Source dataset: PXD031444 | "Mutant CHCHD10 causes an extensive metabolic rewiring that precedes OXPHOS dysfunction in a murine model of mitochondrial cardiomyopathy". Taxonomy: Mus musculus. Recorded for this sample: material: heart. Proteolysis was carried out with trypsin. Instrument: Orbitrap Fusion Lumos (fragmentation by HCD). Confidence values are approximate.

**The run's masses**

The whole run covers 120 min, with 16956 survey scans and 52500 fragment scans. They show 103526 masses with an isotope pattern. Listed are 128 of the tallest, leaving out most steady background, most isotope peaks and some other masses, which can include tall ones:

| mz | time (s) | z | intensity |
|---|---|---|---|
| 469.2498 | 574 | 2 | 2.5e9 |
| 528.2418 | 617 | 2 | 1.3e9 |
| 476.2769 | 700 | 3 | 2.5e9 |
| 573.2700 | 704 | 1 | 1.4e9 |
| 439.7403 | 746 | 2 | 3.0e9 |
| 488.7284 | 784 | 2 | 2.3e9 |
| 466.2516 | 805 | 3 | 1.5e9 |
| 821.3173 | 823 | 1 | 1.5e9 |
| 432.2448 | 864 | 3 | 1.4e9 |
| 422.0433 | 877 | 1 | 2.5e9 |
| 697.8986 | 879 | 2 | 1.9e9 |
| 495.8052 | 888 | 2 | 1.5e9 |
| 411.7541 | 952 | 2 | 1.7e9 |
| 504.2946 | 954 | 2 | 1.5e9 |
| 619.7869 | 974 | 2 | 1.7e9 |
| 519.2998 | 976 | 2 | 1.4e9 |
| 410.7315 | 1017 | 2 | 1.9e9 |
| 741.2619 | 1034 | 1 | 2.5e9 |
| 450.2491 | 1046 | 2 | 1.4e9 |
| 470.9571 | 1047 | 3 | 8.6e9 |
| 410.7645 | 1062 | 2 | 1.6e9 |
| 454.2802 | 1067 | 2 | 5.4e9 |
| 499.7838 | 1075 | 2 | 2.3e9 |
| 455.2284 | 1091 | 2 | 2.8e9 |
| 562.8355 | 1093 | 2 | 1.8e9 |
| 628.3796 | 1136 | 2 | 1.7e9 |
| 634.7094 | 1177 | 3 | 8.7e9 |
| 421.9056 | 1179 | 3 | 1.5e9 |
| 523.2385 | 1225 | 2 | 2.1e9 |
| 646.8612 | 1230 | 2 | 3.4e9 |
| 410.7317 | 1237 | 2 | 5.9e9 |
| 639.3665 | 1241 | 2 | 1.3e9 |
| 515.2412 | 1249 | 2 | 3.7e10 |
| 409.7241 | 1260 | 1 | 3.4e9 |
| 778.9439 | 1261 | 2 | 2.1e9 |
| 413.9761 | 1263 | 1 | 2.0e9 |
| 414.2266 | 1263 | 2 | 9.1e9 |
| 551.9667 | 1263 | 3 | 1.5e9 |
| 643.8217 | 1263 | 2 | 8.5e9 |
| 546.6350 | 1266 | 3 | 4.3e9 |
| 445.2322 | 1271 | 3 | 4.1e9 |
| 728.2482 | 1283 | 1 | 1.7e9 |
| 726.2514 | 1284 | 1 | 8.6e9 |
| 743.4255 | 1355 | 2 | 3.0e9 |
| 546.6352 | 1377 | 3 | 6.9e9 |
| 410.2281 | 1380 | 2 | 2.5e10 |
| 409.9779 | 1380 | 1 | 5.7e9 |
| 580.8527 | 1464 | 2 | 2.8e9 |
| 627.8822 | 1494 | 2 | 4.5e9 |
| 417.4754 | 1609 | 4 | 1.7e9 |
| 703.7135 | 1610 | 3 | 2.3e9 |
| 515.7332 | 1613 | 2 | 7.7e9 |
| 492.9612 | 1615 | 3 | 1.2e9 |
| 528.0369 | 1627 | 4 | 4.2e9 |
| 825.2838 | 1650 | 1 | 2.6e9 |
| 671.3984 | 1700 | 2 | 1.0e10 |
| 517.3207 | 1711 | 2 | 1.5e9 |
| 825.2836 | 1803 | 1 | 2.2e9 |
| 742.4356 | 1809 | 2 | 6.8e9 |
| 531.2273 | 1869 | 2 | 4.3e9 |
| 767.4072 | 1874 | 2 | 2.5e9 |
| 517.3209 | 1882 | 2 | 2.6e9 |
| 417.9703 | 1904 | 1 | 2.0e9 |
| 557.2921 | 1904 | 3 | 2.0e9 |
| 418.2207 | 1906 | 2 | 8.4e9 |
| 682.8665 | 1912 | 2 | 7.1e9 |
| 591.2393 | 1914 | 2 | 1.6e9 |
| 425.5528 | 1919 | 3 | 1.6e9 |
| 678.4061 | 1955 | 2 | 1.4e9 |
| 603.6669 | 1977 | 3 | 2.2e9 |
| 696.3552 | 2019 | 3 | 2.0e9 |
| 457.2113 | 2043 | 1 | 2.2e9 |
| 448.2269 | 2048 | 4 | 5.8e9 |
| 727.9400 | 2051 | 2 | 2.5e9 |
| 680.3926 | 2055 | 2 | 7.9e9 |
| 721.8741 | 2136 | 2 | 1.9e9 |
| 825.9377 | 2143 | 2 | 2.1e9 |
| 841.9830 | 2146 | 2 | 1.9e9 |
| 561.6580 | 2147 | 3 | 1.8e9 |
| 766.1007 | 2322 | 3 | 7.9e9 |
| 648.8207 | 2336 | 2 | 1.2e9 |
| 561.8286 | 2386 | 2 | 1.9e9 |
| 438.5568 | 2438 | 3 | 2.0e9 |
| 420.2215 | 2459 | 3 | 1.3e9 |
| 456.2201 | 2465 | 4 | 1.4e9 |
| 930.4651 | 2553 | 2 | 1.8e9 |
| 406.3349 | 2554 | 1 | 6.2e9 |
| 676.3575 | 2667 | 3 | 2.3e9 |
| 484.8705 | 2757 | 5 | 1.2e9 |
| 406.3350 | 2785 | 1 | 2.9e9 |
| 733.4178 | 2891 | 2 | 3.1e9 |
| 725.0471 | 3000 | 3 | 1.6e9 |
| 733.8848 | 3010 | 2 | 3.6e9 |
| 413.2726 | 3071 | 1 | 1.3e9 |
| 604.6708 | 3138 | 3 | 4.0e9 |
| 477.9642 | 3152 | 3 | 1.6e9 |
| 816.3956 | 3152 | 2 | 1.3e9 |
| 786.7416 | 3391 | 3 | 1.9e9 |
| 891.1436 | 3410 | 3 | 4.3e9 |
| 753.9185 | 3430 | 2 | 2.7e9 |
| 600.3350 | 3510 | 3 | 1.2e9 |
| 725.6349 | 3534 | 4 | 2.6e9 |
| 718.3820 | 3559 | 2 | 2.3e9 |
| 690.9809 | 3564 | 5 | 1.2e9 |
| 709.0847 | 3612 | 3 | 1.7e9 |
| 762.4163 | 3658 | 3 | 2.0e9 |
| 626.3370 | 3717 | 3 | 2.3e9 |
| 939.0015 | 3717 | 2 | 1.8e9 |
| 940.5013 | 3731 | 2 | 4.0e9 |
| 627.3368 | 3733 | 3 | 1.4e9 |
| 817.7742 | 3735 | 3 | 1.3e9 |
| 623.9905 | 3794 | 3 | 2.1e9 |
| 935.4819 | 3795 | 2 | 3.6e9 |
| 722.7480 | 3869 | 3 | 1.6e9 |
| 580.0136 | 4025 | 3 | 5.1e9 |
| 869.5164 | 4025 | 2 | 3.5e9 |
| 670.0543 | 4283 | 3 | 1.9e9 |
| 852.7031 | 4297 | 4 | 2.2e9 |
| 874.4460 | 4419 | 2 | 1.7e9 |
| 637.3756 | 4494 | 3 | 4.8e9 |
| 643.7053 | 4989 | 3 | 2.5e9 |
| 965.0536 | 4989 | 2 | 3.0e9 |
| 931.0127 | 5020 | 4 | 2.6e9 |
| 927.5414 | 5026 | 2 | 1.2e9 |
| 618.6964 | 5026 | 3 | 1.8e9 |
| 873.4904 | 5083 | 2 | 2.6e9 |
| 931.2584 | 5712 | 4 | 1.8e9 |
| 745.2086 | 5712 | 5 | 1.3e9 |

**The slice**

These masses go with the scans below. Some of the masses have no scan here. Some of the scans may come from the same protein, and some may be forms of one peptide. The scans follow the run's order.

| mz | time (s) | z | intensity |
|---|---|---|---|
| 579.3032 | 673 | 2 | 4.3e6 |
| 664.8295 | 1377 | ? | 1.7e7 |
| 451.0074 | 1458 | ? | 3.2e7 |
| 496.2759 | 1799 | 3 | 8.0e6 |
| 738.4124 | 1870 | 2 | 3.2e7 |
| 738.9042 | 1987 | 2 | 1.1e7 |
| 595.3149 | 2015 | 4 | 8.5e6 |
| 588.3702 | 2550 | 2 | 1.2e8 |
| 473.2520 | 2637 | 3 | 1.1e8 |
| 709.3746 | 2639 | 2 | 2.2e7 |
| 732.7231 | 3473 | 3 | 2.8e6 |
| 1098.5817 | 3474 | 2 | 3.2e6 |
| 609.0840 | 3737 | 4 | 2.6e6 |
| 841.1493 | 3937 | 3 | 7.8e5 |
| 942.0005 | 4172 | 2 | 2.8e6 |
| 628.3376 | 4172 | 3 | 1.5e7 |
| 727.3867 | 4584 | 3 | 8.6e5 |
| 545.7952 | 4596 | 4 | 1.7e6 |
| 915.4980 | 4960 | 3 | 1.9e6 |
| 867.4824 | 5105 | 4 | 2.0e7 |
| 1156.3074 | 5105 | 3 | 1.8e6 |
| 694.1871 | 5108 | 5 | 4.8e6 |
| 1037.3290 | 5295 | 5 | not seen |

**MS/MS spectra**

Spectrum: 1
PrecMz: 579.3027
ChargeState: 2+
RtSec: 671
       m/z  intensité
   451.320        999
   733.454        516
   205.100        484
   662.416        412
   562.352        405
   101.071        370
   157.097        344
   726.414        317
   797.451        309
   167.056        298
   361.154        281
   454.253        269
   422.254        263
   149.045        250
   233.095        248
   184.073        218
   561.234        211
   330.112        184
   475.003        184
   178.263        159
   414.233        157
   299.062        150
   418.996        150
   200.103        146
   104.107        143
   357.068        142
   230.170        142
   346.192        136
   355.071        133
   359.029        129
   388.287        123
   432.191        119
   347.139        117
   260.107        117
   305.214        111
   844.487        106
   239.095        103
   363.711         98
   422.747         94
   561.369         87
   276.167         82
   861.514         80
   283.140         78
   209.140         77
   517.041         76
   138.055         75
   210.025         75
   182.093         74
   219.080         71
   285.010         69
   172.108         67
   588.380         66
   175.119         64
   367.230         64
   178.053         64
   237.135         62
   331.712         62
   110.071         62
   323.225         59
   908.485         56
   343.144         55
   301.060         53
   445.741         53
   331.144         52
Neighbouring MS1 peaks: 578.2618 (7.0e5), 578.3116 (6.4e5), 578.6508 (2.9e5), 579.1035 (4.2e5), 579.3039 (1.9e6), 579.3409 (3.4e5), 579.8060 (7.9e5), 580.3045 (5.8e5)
Shortlist:
  TMQAM[Oxidation]QK[TMTpro] 0.95
What each peak is: 451.320 is y1; 733.454 is y4-CH4SO; 205.100 is a2; 662.416 is y3-CH4SO; 562.352 is y2-NH3; 101.071 is imm Q; 726.414 is y3; 797.451 is y4; 361.154 is b3; 233.095 is b2; 432.191 is b4; 347.139 is int. QAM[Oxidation]; 305.214 is cleaved tag; 561.369 is y2-H2O; 861.514 is y5-CH4SO; 908.485 is y5-NH3; 343.144 is b3-H2O; 331.144 is int. MQA

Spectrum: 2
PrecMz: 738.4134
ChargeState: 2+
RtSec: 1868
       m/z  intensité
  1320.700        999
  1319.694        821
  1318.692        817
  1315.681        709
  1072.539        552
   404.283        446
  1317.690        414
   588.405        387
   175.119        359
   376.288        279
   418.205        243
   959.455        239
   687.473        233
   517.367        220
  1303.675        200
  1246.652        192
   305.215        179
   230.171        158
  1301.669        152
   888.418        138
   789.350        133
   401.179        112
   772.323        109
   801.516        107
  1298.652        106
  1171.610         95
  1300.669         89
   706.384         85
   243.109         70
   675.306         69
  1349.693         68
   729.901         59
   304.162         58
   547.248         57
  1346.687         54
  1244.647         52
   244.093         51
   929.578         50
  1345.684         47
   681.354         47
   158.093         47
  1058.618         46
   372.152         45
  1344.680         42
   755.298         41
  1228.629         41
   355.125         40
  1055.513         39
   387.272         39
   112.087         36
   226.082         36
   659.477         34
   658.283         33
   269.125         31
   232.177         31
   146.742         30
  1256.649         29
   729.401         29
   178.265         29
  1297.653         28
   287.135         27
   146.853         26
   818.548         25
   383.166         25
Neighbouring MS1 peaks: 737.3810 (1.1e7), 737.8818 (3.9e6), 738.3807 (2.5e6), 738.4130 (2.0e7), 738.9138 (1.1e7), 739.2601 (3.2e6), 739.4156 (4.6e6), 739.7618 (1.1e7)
Shortlist:
  [TMTpro]-VLAVNQENER 0.99
What each peak is: 1072.539 is y9; 404.283 is b1; 588.405 is b3; 175.119 is y1; 376.288 is a1; 418.205 is y3; 959.455 is y8; 687.473 is b4; 517.367 is b2; 305.215 is cleaved tag; 888.418 is y7; 789.350 is y6; 401.179 is y3-NH3; 772.323 is y6-NH3; 801.516 is b5; 243.109 is int. NQ; 675.306 is y5; 729.901 is precursor-NH3^2; 304.162 is y2; 547.248 is y4; 244.093 is int. EN; 929.578 is b6; 158.093 is y1-NH3; 1058.618 is b7; 372.152 is int. NQE; 1055.513 is y9-NH3; 112.087 is imm R-NH3; 226.082 is int. EN-H2O; 659.477 is a4; 658.283 is y5-NH3; 729.401 is precursor-H2O^2; 287.135 is y2-NH3

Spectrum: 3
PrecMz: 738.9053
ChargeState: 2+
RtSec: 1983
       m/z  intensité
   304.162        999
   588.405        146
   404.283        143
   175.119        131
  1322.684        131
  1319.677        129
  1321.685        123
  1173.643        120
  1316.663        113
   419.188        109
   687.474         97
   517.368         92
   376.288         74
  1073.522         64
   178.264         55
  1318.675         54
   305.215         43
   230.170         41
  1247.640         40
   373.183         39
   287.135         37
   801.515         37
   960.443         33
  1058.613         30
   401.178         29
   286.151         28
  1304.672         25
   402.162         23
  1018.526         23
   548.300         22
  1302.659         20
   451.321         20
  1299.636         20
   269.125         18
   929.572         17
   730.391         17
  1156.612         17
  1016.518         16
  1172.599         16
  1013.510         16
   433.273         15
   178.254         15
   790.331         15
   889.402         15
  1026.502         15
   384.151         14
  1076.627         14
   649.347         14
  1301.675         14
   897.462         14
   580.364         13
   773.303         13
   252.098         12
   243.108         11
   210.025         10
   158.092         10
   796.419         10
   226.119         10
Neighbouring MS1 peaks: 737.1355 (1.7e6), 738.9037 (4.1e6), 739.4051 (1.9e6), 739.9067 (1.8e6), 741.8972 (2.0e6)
Compared with scan 2, the neutral mass is about 0.98 Da heavier. Recurring here: that scan's b2, b3, b4, b5, b6, b7, y1 and y2. Moved by the same mass: scan 2's y3 to 419.188, y6 to 790.331, y7 to 889.402, y8 to 960.443, y9 to 1073.522.
Shortlist:
  [TMTpro]-VLAVNQEN[Deamidated]ER 0.99
What each peak is: 304.162 is y2; 588.405 is b3; 404.283 is b1; 175.119 is y1; 1173.643 is b8; 419.188 is y3; 687.474 is b4; 517.368 is b2; 376.288 is a1; 1073.522 is y9; 305.215 is cleaved tag; 287.135 is y2-NH3; 801.515 is b5; 960.443 is y8; 1058.613 is b7; 401.178 is y3-H2O; 286.151 is y2-H2O; 402.162 is y3-NH3; 929.572 is b6; 730.391 is precursor-NH3^2; 1156.612 is b8-NH3; 790.331 is y6; 889.402 is y7; 773.303 is y6-NH3; 243.108 is int. NQ; 158.092 is y1-NH3

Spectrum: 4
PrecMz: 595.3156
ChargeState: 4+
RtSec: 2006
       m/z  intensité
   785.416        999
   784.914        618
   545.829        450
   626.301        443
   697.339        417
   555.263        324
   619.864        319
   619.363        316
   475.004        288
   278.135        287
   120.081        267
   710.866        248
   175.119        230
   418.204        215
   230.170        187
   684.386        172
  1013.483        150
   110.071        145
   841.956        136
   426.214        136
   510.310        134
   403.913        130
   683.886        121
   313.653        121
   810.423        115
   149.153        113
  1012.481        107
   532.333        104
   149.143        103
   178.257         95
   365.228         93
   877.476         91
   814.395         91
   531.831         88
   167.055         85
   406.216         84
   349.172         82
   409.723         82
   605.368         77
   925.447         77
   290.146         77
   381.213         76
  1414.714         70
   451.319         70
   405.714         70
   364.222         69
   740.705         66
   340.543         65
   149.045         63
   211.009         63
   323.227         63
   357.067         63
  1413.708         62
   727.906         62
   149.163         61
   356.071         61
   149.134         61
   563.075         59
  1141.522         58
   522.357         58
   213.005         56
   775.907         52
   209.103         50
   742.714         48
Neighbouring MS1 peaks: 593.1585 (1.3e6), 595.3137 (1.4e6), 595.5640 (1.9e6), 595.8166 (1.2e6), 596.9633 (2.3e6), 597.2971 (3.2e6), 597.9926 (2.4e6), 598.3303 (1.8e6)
Shortlist:
  [TMTpro]-K[TMTpro]H[Oxidation]EAFESDLAAHQDR 0.75
  another sequence or form 0.25
What each peak is: 785.416 is b8^2 M+1; 784.914 is b8^2; 545.829 is b4^2; 626.301 is y5; 697.339 is y6; 555.263 is y4; 619.864 is b5^2 M+1; 619.363 is b5^2; 278.135 is y4^2; 120.081 is imm F; 175.119 is y1; 418.204 is y3; 684.386 is b6^2 M+1; 110.071 is imm H; 510.310 is b3^2; 683.886 is b6^2; 313.653 is y5^2; 810.423 is y7; 1012.481 is y9; 349.172 is y6^2; 925.447 is y8; 290.146 is y2; 405.714 is y7^2; 364.222 is b4^3; 340.543 is b3^3; 1141.522 is y10; 775.907 is b8-H2O^2; 209.103 is int. AH

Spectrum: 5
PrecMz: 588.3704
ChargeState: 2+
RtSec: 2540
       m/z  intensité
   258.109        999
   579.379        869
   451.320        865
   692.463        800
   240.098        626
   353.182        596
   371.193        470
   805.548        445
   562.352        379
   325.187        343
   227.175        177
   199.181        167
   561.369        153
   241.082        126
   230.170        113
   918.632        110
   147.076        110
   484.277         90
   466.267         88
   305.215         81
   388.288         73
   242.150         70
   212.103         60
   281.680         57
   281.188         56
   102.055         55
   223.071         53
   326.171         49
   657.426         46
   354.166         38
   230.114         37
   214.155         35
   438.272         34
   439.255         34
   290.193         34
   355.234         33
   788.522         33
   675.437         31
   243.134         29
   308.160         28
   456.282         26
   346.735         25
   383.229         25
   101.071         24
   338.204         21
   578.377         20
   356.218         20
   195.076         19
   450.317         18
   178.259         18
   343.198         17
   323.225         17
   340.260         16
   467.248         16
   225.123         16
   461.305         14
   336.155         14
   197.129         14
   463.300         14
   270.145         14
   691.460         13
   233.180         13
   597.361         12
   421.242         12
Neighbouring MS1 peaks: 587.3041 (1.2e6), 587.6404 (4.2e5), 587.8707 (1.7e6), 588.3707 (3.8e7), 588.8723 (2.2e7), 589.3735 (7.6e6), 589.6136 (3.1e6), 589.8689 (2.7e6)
Shortlist:
  EQILLQK[TMTpro] 0.99
What each peak is: 258.109 is b2; 579.379 is y2; 451.320 is y1; 692.463 is y3; 240.098 is b2-H2O; 353.182 is b3-H2O; 371.193 is b3; 805.548 is y4; 562.352 is y2-NH3; 227.175 is int. IL; 199.181 is int. IL-CO; 561.369 is y2-H2O; 241.082 is b2-NH3; 918.632 is y5; 484.277 is b4; 466.267 is b4-H2O; 305.215 is cleaved tag; 242.150 is int. QI; 102.055 is a1; 354.166 is b3-NH3; 230.114 is a2; 214.155 is int. QI-CO; 355.234 is int. QIL; 788.522 is y4-NH3; 675.437 is y3-NH3; 456.282 is a4; 101.071 is imm Q; 343.198 is a3; 340.260 is int. ILL; 467.248 is b4-NH3; 597.361 is b5

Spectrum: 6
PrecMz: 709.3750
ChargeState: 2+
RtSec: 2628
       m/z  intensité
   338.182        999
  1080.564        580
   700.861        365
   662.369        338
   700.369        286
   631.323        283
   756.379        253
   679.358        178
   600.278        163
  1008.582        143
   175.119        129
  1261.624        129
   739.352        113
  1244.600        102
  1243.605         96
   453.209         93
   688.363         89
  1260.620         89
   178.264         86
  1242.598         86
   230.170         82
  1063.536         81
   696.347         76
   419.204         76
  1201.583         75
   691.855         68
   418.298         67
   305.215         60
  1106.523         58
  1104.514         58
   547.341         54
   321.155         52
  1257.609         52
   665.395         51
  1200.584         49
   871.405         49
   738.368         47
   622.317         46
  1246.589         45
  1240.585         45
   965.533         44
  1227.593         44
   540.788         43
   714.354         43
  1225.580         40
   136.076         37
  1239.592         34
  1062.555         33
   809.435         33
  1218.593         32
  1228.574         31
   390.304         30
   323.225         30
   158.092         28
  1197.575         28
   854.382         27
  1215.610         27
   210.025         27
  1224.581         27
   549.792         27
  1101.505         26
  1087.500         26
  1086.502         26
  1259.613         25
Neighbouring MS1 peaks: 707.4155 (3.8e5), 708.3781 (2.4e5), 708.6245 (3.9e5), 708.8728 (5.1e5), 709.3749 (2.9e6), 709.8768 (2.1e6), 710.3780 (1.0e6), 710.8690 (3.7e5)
Shortlist:
  [TMTpro]-LEDFRDYR 0.99
What each peak is: 338.182 is y2; 1080.564 is b6; 700.861 is precursor-NH3^2; 662.369 is b3; 700.369 is precursor-H2O^2; 756.379 is y5; 175.119 is y1; 739.352 is y5-NH3; 453.209 is y3; 1063.536 is b6-NH3; 419.204 is int. DFR; 418.298 is b1; 305.215 is cleaved tag; 547.341 is b2; 321.155 is y2-NH3; 871.405 is y6; 738.368 is y5-H2O; 622.317 is b7^2; 965.533 is b5; 540.788 is b6^2; 136.076 is imm Y; 1062.555 is b6-H2O; 809.435 is b4; 390.304 is a1; 158.092 is y1-NH3; 854.382 is y6-NH3

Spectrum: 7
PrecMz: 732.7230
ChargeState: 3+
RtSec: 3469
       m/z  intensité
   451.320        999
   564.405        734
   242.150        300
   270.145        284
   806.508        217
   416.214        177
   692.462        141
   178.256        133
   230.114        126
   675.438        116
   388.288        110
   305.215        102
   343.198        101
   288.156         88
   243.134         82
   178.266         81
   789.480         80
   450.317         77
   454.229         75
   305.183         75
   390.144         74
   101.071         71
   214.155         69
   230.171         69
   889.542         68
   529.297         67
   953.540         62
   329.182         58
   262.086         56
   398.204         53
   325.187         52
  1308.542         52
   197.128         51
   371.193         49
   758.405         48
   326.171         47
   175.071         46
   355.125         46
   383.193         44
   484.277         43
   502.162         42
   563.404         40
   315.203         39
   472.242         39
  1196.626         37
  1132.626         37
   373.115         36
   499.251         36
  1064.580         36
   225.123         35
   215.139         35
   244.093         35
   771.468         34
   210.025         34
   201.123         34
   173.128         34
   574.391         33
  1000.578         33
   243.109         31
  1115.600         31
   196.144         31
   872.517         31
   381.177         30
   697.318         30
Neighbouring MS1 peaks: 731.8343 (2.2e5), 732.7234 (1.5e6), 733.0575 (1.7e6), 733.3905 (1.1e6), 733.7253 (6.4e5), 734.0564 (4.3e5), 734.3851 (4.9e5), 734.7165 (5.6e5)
Shortlist:
  SSIQITGALEDQM[Oxidation]NQLK[TMTpro] 0.99
What each peak is: 451.320 is y1; 564.405 is y2; 242.150 is int. IQ; 270.145 is b3-H2O; 806.508 is y4; 416.214 is b4; 692.462 is y3; 230.114 is int. TGA; 675.438 is y3-NH3; 305.215 is cleaved tag; 343.198 is int. QIT; 288.156 is b3; 243.134 is int. LE; 789.480 is y4-NH3; 390.144 is int. QM[Oxidation]N; 101.071 is imm Q; 214.155 is int. IQ-CO; 889.542 is y5-CH4SO; 529.297 is b5; 953.540 is y5; 329.182 is int. SIQ; 262.086 is int. M[Oxidation]N; 398.204 is b4-H2O; 325.187 is int. QIT-H2O; 197.128 is int. IT-H2O; 371.193 is int. GALE; 758.405 is b8; 175.071 is b2; 1196.626 is y7; 1132.626 is y7-CH4SO; 1064.580 is y6-NH3; 225.123 is int. LE-H2O; 215.139 is int. IT; 244.093 is int. DQ; 201.123 is int. SI; 173.128 is int. SI-CO; 243.109 is int. NQ

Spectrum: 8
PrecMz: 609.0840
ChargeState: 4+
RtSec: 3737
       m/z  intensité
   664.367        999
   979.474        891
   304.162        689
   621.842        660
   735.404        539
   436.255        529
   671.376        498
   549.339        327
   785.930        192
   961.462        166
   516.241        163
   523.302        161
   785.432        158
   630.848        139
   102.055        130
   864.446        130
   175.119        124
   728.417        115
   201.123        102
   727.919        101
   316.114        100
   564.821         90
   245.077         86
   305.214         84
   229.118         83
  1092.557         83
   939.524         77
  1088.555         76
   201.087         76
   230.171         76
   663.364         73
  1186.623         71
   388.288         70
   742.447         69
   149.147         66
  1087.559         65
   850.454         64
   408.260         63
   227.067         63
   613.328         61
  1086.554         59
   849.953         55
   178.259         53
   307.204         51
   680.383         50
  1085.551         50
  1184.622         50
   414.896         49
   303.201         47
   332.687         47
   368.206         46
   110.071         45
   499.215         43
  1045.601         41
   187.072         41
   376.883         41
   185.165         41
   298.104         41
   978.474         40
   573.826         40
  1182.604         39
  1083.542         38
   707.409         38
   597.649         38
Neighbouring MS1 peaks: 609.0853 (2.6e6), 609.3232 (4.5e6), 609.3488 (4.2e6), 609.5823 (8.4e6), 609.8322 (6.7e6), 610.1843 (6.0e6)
Shortlist:
  [TMTpro]-MLDAEDIVNT[Dehydrated]PK[TMTpro]PDER 0.85
  another sequence or form 0.15
What each peak is: 664.367 is b3; 979.474 is b6; 304.162 is y2; 621.842 is y8^2; 735.404 is b4; 436.255 is b1; 671.376 is y9^2; 549.339 is b2; 785.930 is y11^2 M+1; 961.462 is b6-H2O; 516.241 is y4; 523.302 is y6^2; 785.432 is y11^2; 102.055 is imm E; 864.446 is b5; 175.119 is y1; 728.417 is y10^2 M+1; 201.123 is int. LD-CO; 727.919 is y10^2; 316.114 is int. DAE; 564.821 is y7^2; 245.077 is int. ED; 305.214 is cleaved tag; 229.118 is int. LD; 1092.557 is b7; 201.087 is int. AE; 742.447 is int. PK[TMTpro]PD; 850.454 is y12^2 M+1; 408.260 is a1; 227.067 is int. ED-H2O; 613.328 is y8-NH3^2; 849.953 is y12^2; 414.896 is y8^3; 499.215 is y4-NH3; 1045.601 is y6; 187.072 is int. DA; 376.883 is y7^3; 298.104 is int. DAE-H2O; 707.409 is a4

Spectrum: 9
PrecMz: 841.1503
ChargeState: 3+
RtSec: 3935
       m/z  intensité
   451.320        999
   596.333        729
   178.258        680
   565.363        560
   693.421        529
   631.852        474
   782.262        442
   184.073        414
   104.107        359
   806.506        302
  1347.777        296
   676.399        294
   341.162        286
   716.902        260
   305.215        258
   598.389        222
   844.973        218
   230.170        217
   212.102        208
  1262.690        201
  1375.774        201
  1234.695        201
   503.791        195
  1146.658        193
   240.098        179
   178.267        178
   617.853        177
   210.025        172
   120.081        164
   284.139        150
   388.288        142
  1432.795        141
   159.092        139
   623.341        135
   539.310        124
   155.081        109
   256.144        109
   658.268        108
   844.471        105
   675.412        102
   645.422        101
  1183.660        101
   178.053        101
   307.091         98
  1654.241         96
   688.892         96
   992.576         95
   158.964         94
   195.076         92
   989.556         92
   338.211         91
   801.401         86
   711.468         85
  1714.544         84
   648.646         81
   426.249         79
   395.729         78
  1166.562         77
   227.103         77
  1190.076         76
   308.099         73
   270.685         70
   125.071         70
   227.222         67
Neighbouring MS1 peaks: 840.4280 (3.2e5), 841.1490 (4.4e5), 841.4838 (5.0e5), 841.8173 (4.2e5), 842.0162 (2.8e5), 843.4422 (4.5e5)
Shortlist:
  [TMTpro]-RQFAAQANAIGPWIQNK[TMTpro] 0.99
What each peak is: 451.320 is y1; 596.333 is b8^2; 565.363 is y2; 693.421 is y3; 631.852 is b9^2; 806.506 is y4; 1347.777 is a10; 676.399 is y3-NH3; 341.162 is int. GPW; 716.902 is b11^2; 305.215 is cleaved tag; 1262.690 is b9; 1375.774 is b10; 1234.695 is a9; 503.791 is b6^2; 1146.658 is y7; 120.081 is imm F; 284.139 is int. PW; 1432.795 is b11; 159.092 is imm W; 623.341 is b9-NH3^2; 539.310 is b7^2; 155.081 is int. GP; 256.144 is int. PW-CO; 675.412 is y3-H2O; 992.576 is y5; 989.556 is b6-NH3; 395.729 is b4-NH3^2

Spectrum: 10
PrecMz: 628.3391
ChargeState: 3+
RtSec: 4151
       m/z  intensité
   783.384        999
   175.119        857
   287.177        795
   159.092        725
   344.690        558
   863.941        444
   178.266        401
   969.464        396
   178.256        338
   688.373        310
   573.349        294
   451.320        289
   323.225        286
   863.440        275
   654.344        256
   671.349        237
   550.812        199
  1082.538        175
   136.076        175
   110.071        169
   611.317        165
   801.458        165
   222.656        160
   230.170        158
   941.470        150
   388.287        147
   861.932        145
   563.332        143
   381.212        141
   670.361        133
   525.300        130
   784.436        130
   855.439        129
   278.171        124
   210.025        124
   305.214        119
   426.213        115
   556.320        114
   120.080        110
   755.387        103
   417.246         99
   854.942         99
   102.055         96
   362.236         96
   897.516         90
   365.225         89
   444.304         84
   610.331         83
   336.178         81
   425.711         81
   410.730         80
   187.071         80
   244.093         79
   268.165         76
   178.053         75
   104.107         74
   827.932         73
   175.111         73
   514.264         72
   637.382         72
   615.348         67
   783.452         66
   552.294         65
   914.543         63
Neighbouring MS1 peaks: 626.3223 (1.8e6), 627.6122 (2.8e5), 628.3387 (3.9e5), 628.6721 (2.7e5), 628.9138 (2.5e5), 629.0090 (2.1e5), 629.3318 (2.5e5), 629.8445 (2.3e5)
Shortlist:
  [TMTpro]-GYEEWLLN[Deamidated]EIRR 0.99
What each peak is: 783.384 is b4; 175.119 is y1; 287.177 is y4^2; 159.092 is imm W; 344.690 is y5^2; 969.464 is b5; 688.373 is y5; 573.349 is y4; 654.344 is b3; 671.349 is y5-NH3; 550.812 is y8^2; 1082.538 is b6; 136.076 is imm Y; 801.458 is y6; 222.656 is y3^2; 941.470 is a5; 670.361 is y5-H2O; 525.300 is b2; 784.436 is y6-NH3; 855.439 is b11^2 M+1; 278.171 is y4-H2O^2; 305.214 is cleaved tag; 556.320 is y4-NH3; 755.387 is a4; 854.942 is b11^2; 102.055 is imm E; 362.236 is b1; 897.516 is y7-NH3; 444.304 is y3; 336.178 is y5-NH3^2; 514.264 is int. N[Deamidated]EIR; 783.452 is y6-H2O; 914.543 is y7

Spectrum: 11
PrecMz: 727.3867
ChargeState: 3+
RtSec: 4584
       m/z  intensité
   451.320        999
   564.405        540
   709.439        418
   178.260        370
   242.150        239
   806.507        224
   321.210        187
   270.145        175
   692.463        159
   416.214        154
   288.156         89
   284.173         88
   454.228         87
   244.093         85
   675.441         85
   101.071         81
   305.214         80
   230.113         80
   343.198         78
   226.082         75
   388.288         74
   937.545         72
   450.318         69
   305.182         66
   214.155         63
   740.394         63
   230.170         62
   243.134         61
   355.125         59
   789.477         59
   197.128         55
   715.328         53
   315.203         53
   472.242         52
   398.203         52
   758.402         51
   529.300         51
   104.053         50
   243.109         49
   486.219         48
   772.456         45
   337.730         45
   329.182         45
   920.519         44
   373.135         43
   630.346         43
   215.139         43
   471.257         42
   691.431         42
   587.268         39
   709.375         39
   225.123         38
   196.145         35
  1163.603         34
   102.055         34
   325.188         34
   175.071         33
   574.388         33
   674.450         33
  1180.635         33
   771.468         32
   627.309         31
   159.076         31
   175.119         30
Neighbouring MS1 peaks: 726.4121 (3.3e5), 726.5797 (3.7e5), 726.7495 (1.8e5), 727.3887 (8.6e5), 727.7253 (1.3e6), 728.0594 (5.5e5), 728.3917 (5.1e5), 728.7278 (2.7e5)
Against scan 7, the neutral mass is about 16.01 Da lighter. Shared peaks include that scan's b3, b4, b5, b8, y1, y2, y3 and y4. Moved by the same mass: scan 7's y5 to 937.545, y7 to 1180.635.
Shortlist:
  SSIQITGALEDQMNQLK[TMTpro] 0.90
What each peak is: 451.320 is y1; 564.405 is y2; 242.150 is int. IQ; 806.507 is y4; 270.145 is b3-H2O; 692.463 is y3; 416.214 is b4; 288.156 is b3; 244.093 is int. DQ; 675.441 is y3-NH3; 101.071 is imm Q; 305.214 is cleaved tag; 230.113 is int. TGA; 343.198 is int. QIT; 937.545 is y5; 214.155 is int. IQ-CO; 740.394 is b8-H2O; 243.134 is int. LE; 355.125 is int. EDQ-H2O; 789.477 is y4-NH3; 197.128 is int. IT-H2O; 398.203 is b4-H2O; 758.402 is b8; 529.300 is b5; 104.053 is imm M; 243.109 is int. NQ; 486.219 is int. LEDQ; 329.182 is int. SIQ; 920.519 is y5-NH3; 373.135 is int. EDQ; 630.346 is b6; 215.139 is int. IT; 225.123 is int. LE-H2O; 1163.603 is y7-NH3; 102.055 is imm E; 325.188 is int. QIT-H2O; 175.071 is b2; 674.450 is y3-H2O; 1180.635 is y7; 159.076 is int. TG

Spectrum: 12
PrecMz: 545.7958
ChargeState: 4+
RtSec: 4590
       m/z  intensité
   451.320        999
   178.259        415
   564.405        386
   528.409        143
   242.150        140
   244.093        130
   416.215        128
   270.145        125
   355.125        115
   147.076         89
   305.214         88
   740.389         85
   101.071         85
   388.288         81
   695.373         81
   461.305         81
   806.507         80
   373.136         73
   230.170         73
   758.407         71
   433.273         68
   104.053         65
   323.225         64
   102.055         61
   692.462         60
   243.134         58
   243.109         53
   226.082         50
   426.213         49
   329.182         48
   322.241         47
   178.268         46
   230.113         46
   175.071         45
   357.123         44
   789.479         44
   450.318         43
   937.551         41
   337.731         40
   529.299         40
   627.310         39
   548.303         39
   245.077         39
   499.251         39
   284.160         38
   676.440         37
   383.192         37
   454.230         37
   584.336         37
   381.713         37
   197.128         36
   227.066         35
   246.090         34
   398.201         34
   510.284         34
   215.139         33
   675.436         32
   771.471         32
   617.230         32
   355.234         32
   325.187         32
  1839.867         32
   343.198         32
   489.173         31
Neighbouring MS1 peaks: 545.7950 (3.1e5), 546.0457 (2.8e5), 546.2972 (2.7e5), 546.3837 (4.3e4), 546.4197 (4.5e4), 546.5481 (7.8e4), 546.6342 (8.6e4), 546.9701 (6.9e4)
Same neutral mass as scan 11, at another charge and at about the same time. The peaks in common include that scan's b4, b5, b8, y1, y2, y3, y4 and y5.
Shortlist:
  SSIQITGALEDQMNQLK[TMTpro] 0.99
What each peak is: 451.320 is y1; 564.405 is y2; 242.150 is int. IQ; 244.093 is int. DQ; 416.215 is b4; 270.145 is b3-H2O; 355.125 is int. EDQ-H2O; 147.076 is a2; 305.214 is cleaved tag; 740.389 is b8-H2O; 101.071 is imm Q; 806.507 is y4; 373.136 is int. EDQ; 758.407 is b8; 104.053 is imm M; 102.055 is imm E; 692.462 is y3; 243.134 is int. LE; 243.109 is int. NQ; 329.182 is int. SIQ; 230.113 is int. TGA; 175.071 is b2; 789.479 is y4-NH3; 937.551 is y5; 529.299 is b5; 245.077 is int. ED; 197.128 is int. IT-H2O; 227.066 is int. ED-H2O; 246.090 is int. MN; 398.201 is b4-H2O; 215.139 is int. IT; 675.436 is y3-NH3; 355.234 is int. IQI; 325.187 is int. QIT-H2O; 343.198 is int. QIT; 489.173 is int. DQMN

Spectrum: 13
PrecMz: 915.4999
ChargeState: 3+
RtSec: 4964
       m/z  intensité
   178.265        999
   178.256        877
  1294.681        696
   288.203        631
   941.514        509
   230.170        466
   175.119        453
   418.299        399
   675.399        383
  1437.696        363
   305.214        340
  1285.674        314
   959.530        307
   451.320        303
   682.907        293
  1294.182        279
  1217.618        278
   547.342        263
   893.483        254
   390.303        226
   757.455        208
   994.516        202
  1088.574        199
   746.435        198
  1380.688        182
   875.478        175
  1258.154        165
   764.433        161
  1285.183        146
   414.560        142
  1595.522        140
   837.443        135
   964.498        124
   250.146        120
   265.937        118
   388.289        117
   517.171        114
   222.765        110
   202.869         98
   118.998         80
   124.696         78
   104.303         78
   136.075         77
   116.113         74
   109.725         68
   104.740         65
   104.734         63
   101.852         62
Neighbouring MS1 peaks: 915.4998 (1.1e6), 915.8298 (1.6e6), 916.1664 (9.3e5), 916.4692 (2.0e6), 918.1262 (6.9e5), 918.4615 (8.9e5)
Shortlist:
  [TMTpro]-LEQAEK[TMTpro]GYEEW[Oxidation]LLNEIR 0.90
What each peak is: 288.203 is y2; 941.514 is y7-H2O; 175.119 is y1; 418.299 is b1; 675.399 is b3; 1437.696 is y11; 305.214 is cleaved tag; 1285.674 is b16^2; 959.530 is y7; 682.907 is b7^2; 1217.618 is y9; 547.342 is b2; 893.483 is b10^2; 390.303 is a1; 757.455 is y6; 994.516 is b11^2; 1088.574 is y8; 746.435 is b4; 1380.688 is y10; 875.478 is b5; 764.433 is b8^2; 136.075 is imm Y

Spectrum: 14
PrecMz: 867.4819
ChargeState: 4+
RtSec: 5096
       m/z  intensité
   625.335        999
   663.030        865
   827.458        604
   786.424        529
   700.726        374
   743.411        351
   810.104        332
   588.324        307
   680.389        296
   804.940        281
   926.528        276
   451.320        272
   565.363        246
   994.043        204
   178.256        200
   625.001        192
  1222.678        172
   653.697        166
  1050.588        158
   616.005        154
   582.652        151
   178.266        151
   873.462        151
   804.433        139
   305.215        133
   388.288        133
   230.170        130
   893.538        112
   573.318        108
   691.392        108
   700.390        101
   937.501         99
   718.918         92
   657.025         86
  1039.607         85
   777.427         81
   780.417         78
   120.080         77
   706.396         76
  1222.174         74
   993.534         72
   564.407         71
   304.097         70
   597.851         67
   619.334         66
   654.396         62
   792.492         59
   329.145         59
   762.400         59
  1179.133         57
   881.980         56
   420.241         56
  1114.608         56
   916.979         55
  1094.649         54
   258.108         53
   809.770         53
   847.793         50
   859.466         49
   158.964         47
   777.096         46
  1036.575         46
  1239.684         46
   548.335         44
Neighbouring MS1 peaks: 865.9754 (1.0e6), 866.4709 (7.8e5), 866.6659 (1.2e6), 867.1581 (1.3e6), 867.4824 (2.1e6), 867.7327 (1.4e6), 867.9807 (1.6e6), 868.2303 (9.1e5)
Shortlist:
  [TMTpro]-N[Deamidated]NIDK[TMTpro]LEGDHQLIQEALVFDNK[TMTpro] 0.95
What each peak is: 625.335 is b11^3; 663.030 is b12^3; 827.458 is y4; 786.424 is b15^3; 700.726 is b13^3; 743.411 is b14^3; 810.104 is b16^3; 680.389 is y3; 804.940 is b9^2; 926.528 is y5; 451.320 is y1; 565.363 is y2; 994.043 is b12^2; 1222.678 is y8-NH3; 1050.588 is b13^2; 582.652 is b10^3; 873.462 is b10^2; 305.215 is cleaved tag; 937.501 is b11^2; 718.918 is b7^2; 1039.607 is y6; 120.080 is imm F; 597.851 is b5^2; 654.396 is b6^2; 329.145 is int. QEA; 762.400 is b4; 1179.133 is b15^2; 420.241 is b1; 1114.608 is b14^2; 258.108 is int. QE; 847.793 is b17^3; 1239.684 is y8; 548.335 is y2-NH3

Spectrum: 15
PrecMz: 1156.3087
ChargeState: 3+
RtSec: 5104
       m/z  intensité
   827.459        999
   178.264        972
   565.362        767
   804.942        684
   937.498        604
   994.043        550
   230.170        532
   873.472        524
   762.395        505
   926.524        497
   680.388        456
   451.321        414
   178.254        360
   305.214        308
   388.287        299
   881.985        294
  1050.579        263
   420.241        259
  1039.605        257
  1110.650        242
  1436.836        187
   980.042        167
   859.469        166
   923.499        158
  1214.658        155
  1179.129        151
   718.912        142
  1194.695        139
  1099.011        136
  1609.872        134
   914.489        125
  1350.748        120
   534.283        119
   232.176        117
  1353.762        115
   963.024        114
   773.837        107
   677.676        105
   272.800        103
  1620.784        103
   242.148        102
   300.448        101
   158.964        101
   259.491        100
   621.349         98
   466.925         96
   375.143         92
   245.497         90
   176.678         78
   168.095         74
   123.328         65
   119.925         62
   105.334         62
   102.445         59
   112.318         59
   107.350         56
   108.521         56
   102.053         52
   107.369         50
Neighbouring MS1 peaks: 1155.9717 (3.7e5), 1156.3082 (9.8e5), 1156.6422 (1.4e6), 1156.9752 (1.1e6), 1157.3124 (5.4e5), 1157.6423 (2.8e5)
Same neutral mass as scan 14, at another charge and at about the same time. The peaks in common include that scan's b13^2, b15^2, y1, y2, y3, y4, y5 and y6.
Shortlist:
  [TMTpro]-N[Deamidated]NIDK[TMTpro]LEGDHQLIQEALVFDNK[TMTpro] 0.95
What each peak is: 827.459 is y4; 565.362 is y2; 804.942 is b9^2; 937.498 is b11^2; 994.043 is b12^2; 873.472 is b10^2; 762.395 is b4; 926.524 is y5; 680.388 is y3; 451.321 is y1; 305.214 is cleaved tag; 1050.579 is b13^2; 420.241 is b1; 1039.605 is y6; 1110.650 is y7; 1436.836 is b7; 1214.658 is b16^2; 1179.129 is b15^2; 718.912 is b7^2; 1194.695 is b5; 534.283 is b2; 242.148 is int. QL

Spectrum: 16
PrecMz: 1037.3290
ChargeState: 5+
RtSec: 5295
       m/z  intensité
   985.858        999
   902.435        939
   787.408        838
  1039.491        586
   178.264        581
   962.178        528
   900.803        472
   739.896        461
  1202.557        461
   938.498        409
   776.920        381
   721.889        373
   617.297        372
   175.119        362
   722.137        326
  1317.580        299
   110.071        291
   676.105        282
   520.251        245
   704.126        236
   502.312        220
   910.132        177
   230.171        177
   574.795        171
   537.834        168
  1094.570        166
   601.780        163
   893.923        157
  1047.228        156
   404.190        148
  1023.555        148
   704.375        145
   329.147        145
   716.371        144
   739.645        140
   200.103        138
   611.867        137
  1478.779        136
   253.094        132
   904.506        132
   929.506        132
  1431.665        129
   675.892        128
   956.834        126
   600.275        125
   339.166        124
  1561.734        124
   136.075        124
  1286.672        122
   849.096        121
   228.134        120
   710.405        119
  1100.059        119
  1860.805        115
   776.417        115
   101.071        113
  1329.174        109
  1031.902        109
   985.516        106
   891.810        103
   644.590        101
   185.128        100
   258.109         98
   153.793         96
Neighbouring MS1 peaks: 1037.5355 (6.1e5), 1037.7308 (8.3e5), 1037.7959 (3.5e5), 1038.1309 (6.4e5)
Shortlist:
  [TMTpro]-K[TMTpro]HEAFESDLAAHQDRVEQIAAIAQELNELDYHDAVNVNDR 0.99
What each peak is: 985.858 is b21^3; 902.435 is y8; 787.408 is y7; 1039.491 is y9; 962.178 is b20^3; 900.803 is b18^3; 1202.557 is y10; 938.498 is b19^3; 776.920 is b8^2; 617.297 is y5; 175.119 is y1; 1317.580 is y11; 110.071 is imm H; 520.251 is y9^2; 502.312 is b3^2; 537.834 is b4^2; 1094.570 is b14^2; 601.780 is y10^2; 893.923 is y15^2; 1047.228 is b23^3; 404.190 is y3; 1023.555 is b22^3; 329.147 is int. AQE; 716.371 is y6; 200.103 is int. AQ; 253.094 is int. HD; 904.506 is b11^2; 675.892 is b6^2; 600.275 is y5-NH3; 136.075 is imm Y; 1286.672 is b17^2; 228.134 is int. LN; 710.405 is b7-H2O^2; 101.071 is imm Q; 185.128 is int. LA; 258.109 is int. EQ

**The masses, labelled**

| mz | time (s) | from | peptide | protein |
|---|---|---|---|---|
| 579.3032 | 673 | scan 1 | TMQAM[Oxidation]QK[TMTpro] | Actn2 |
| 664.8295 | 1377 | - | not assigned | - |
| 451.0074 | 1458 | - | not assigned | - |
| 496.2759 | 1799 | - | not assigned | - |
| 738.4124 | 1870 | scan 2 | [TMTpro]-VLAVNQENER | Actn2 |
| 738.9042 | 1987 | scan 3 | [TMTpro]-VLAVNQEN[Deamidated]ER | Actn2 |
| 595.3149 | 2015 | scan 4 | [TMTpro]-K[TMTpro]H[Oxidation]EAFESDLAAHQDR (uncertain) | Actn2 (or a close relative), if the peptide is right |
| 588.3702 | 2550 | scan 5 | EQILLQK[TMTpro] | Actn2 |
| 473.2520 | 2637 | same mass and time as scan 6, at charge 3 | [TMTpro]-LEDFRDYR | Actn2 (or a close relative) |
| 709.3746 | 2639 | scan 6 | [TMTpro]-LEDFRDYR | Actn2 (or a close relative) |
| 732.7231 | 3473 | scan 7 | SSIQITGALEDQM[Oxidation]NQLK[TMTpro] | Actn2 |
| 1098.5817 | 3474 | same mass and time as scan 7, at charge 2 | SSIQITGALEDQM[Oxidation]NQLK[TMTpro] | Actn2 |
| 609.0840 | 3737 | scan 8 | [TMTpro]-MLDAEDIVNT[Dehydrated]PK[TMTpro]PDER | Actn2 |
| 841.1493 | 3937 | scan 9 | [TMTpro]-RQFAAQANAIGPWIQNK[TMTpro] | Actn2 |
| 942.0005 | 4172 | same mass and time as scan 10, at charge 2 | [TMTpro]-GYEEWLLN[Deamidated]EIRR | Actn2 (or a close relative) |
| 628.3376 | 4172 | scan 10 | [TMTpro]-GYEEWLLN[Deamidated]EIRR | Actn2 (or a close relative) |
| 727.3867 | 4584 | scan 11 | SSIQITGALEDQMNQLK[TMTpro] | Actn2 |
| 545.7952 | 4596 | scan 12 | SSIQITGALEDQMNQLK[TMTpro] | Actn2 |
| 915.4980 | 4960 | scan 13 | [TMTpro]-LEQAEK[TMTpro]GYEEW[Oxidation]LLNEIR | Actn2 (or a close relative) |
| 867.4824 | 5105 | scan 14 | [TMTpro]-N[Deamidated]NIDK[TMTpro]LEGDHQLIQEALVFDNK[TMTpro] | Actn2 |
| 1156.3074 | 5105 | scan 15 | [TMTpro]-N[Deamidated]NIDK[TMTpro]LEGDHQLIQEALVFDNK[TMTpro] | Actn2 |
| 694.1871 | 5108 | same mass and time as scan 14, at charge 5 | [TMTpro]-N[Deamidated]NIDK[TMTpro]LEGDHQLIQEALVFDNK[TMTpro] | Actn2 |
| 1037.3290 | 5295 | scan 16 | [TMTpro]-K[TMTpro]HEAFESDLAAHQDRVEQIAAIAQELNELDYHDAVNVNDR | Actn2 |

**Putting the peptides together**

- Scans 1, 2, 3, 5, 6, 7, 8, 9, 10, 11, 12, 13, 14, 15 and 16: 11 peptides of Alpha-actinin-2 (Actn2, Q9JI91). These scans cover residues 228-243, 272-281, 312-318, 320-327, 378-395, 421-427, 443-482, 640-656, 663-679 and 690-711 of its 894 residues. 3 of the peptides could also come from a close relative. Scan 4 may belong here too.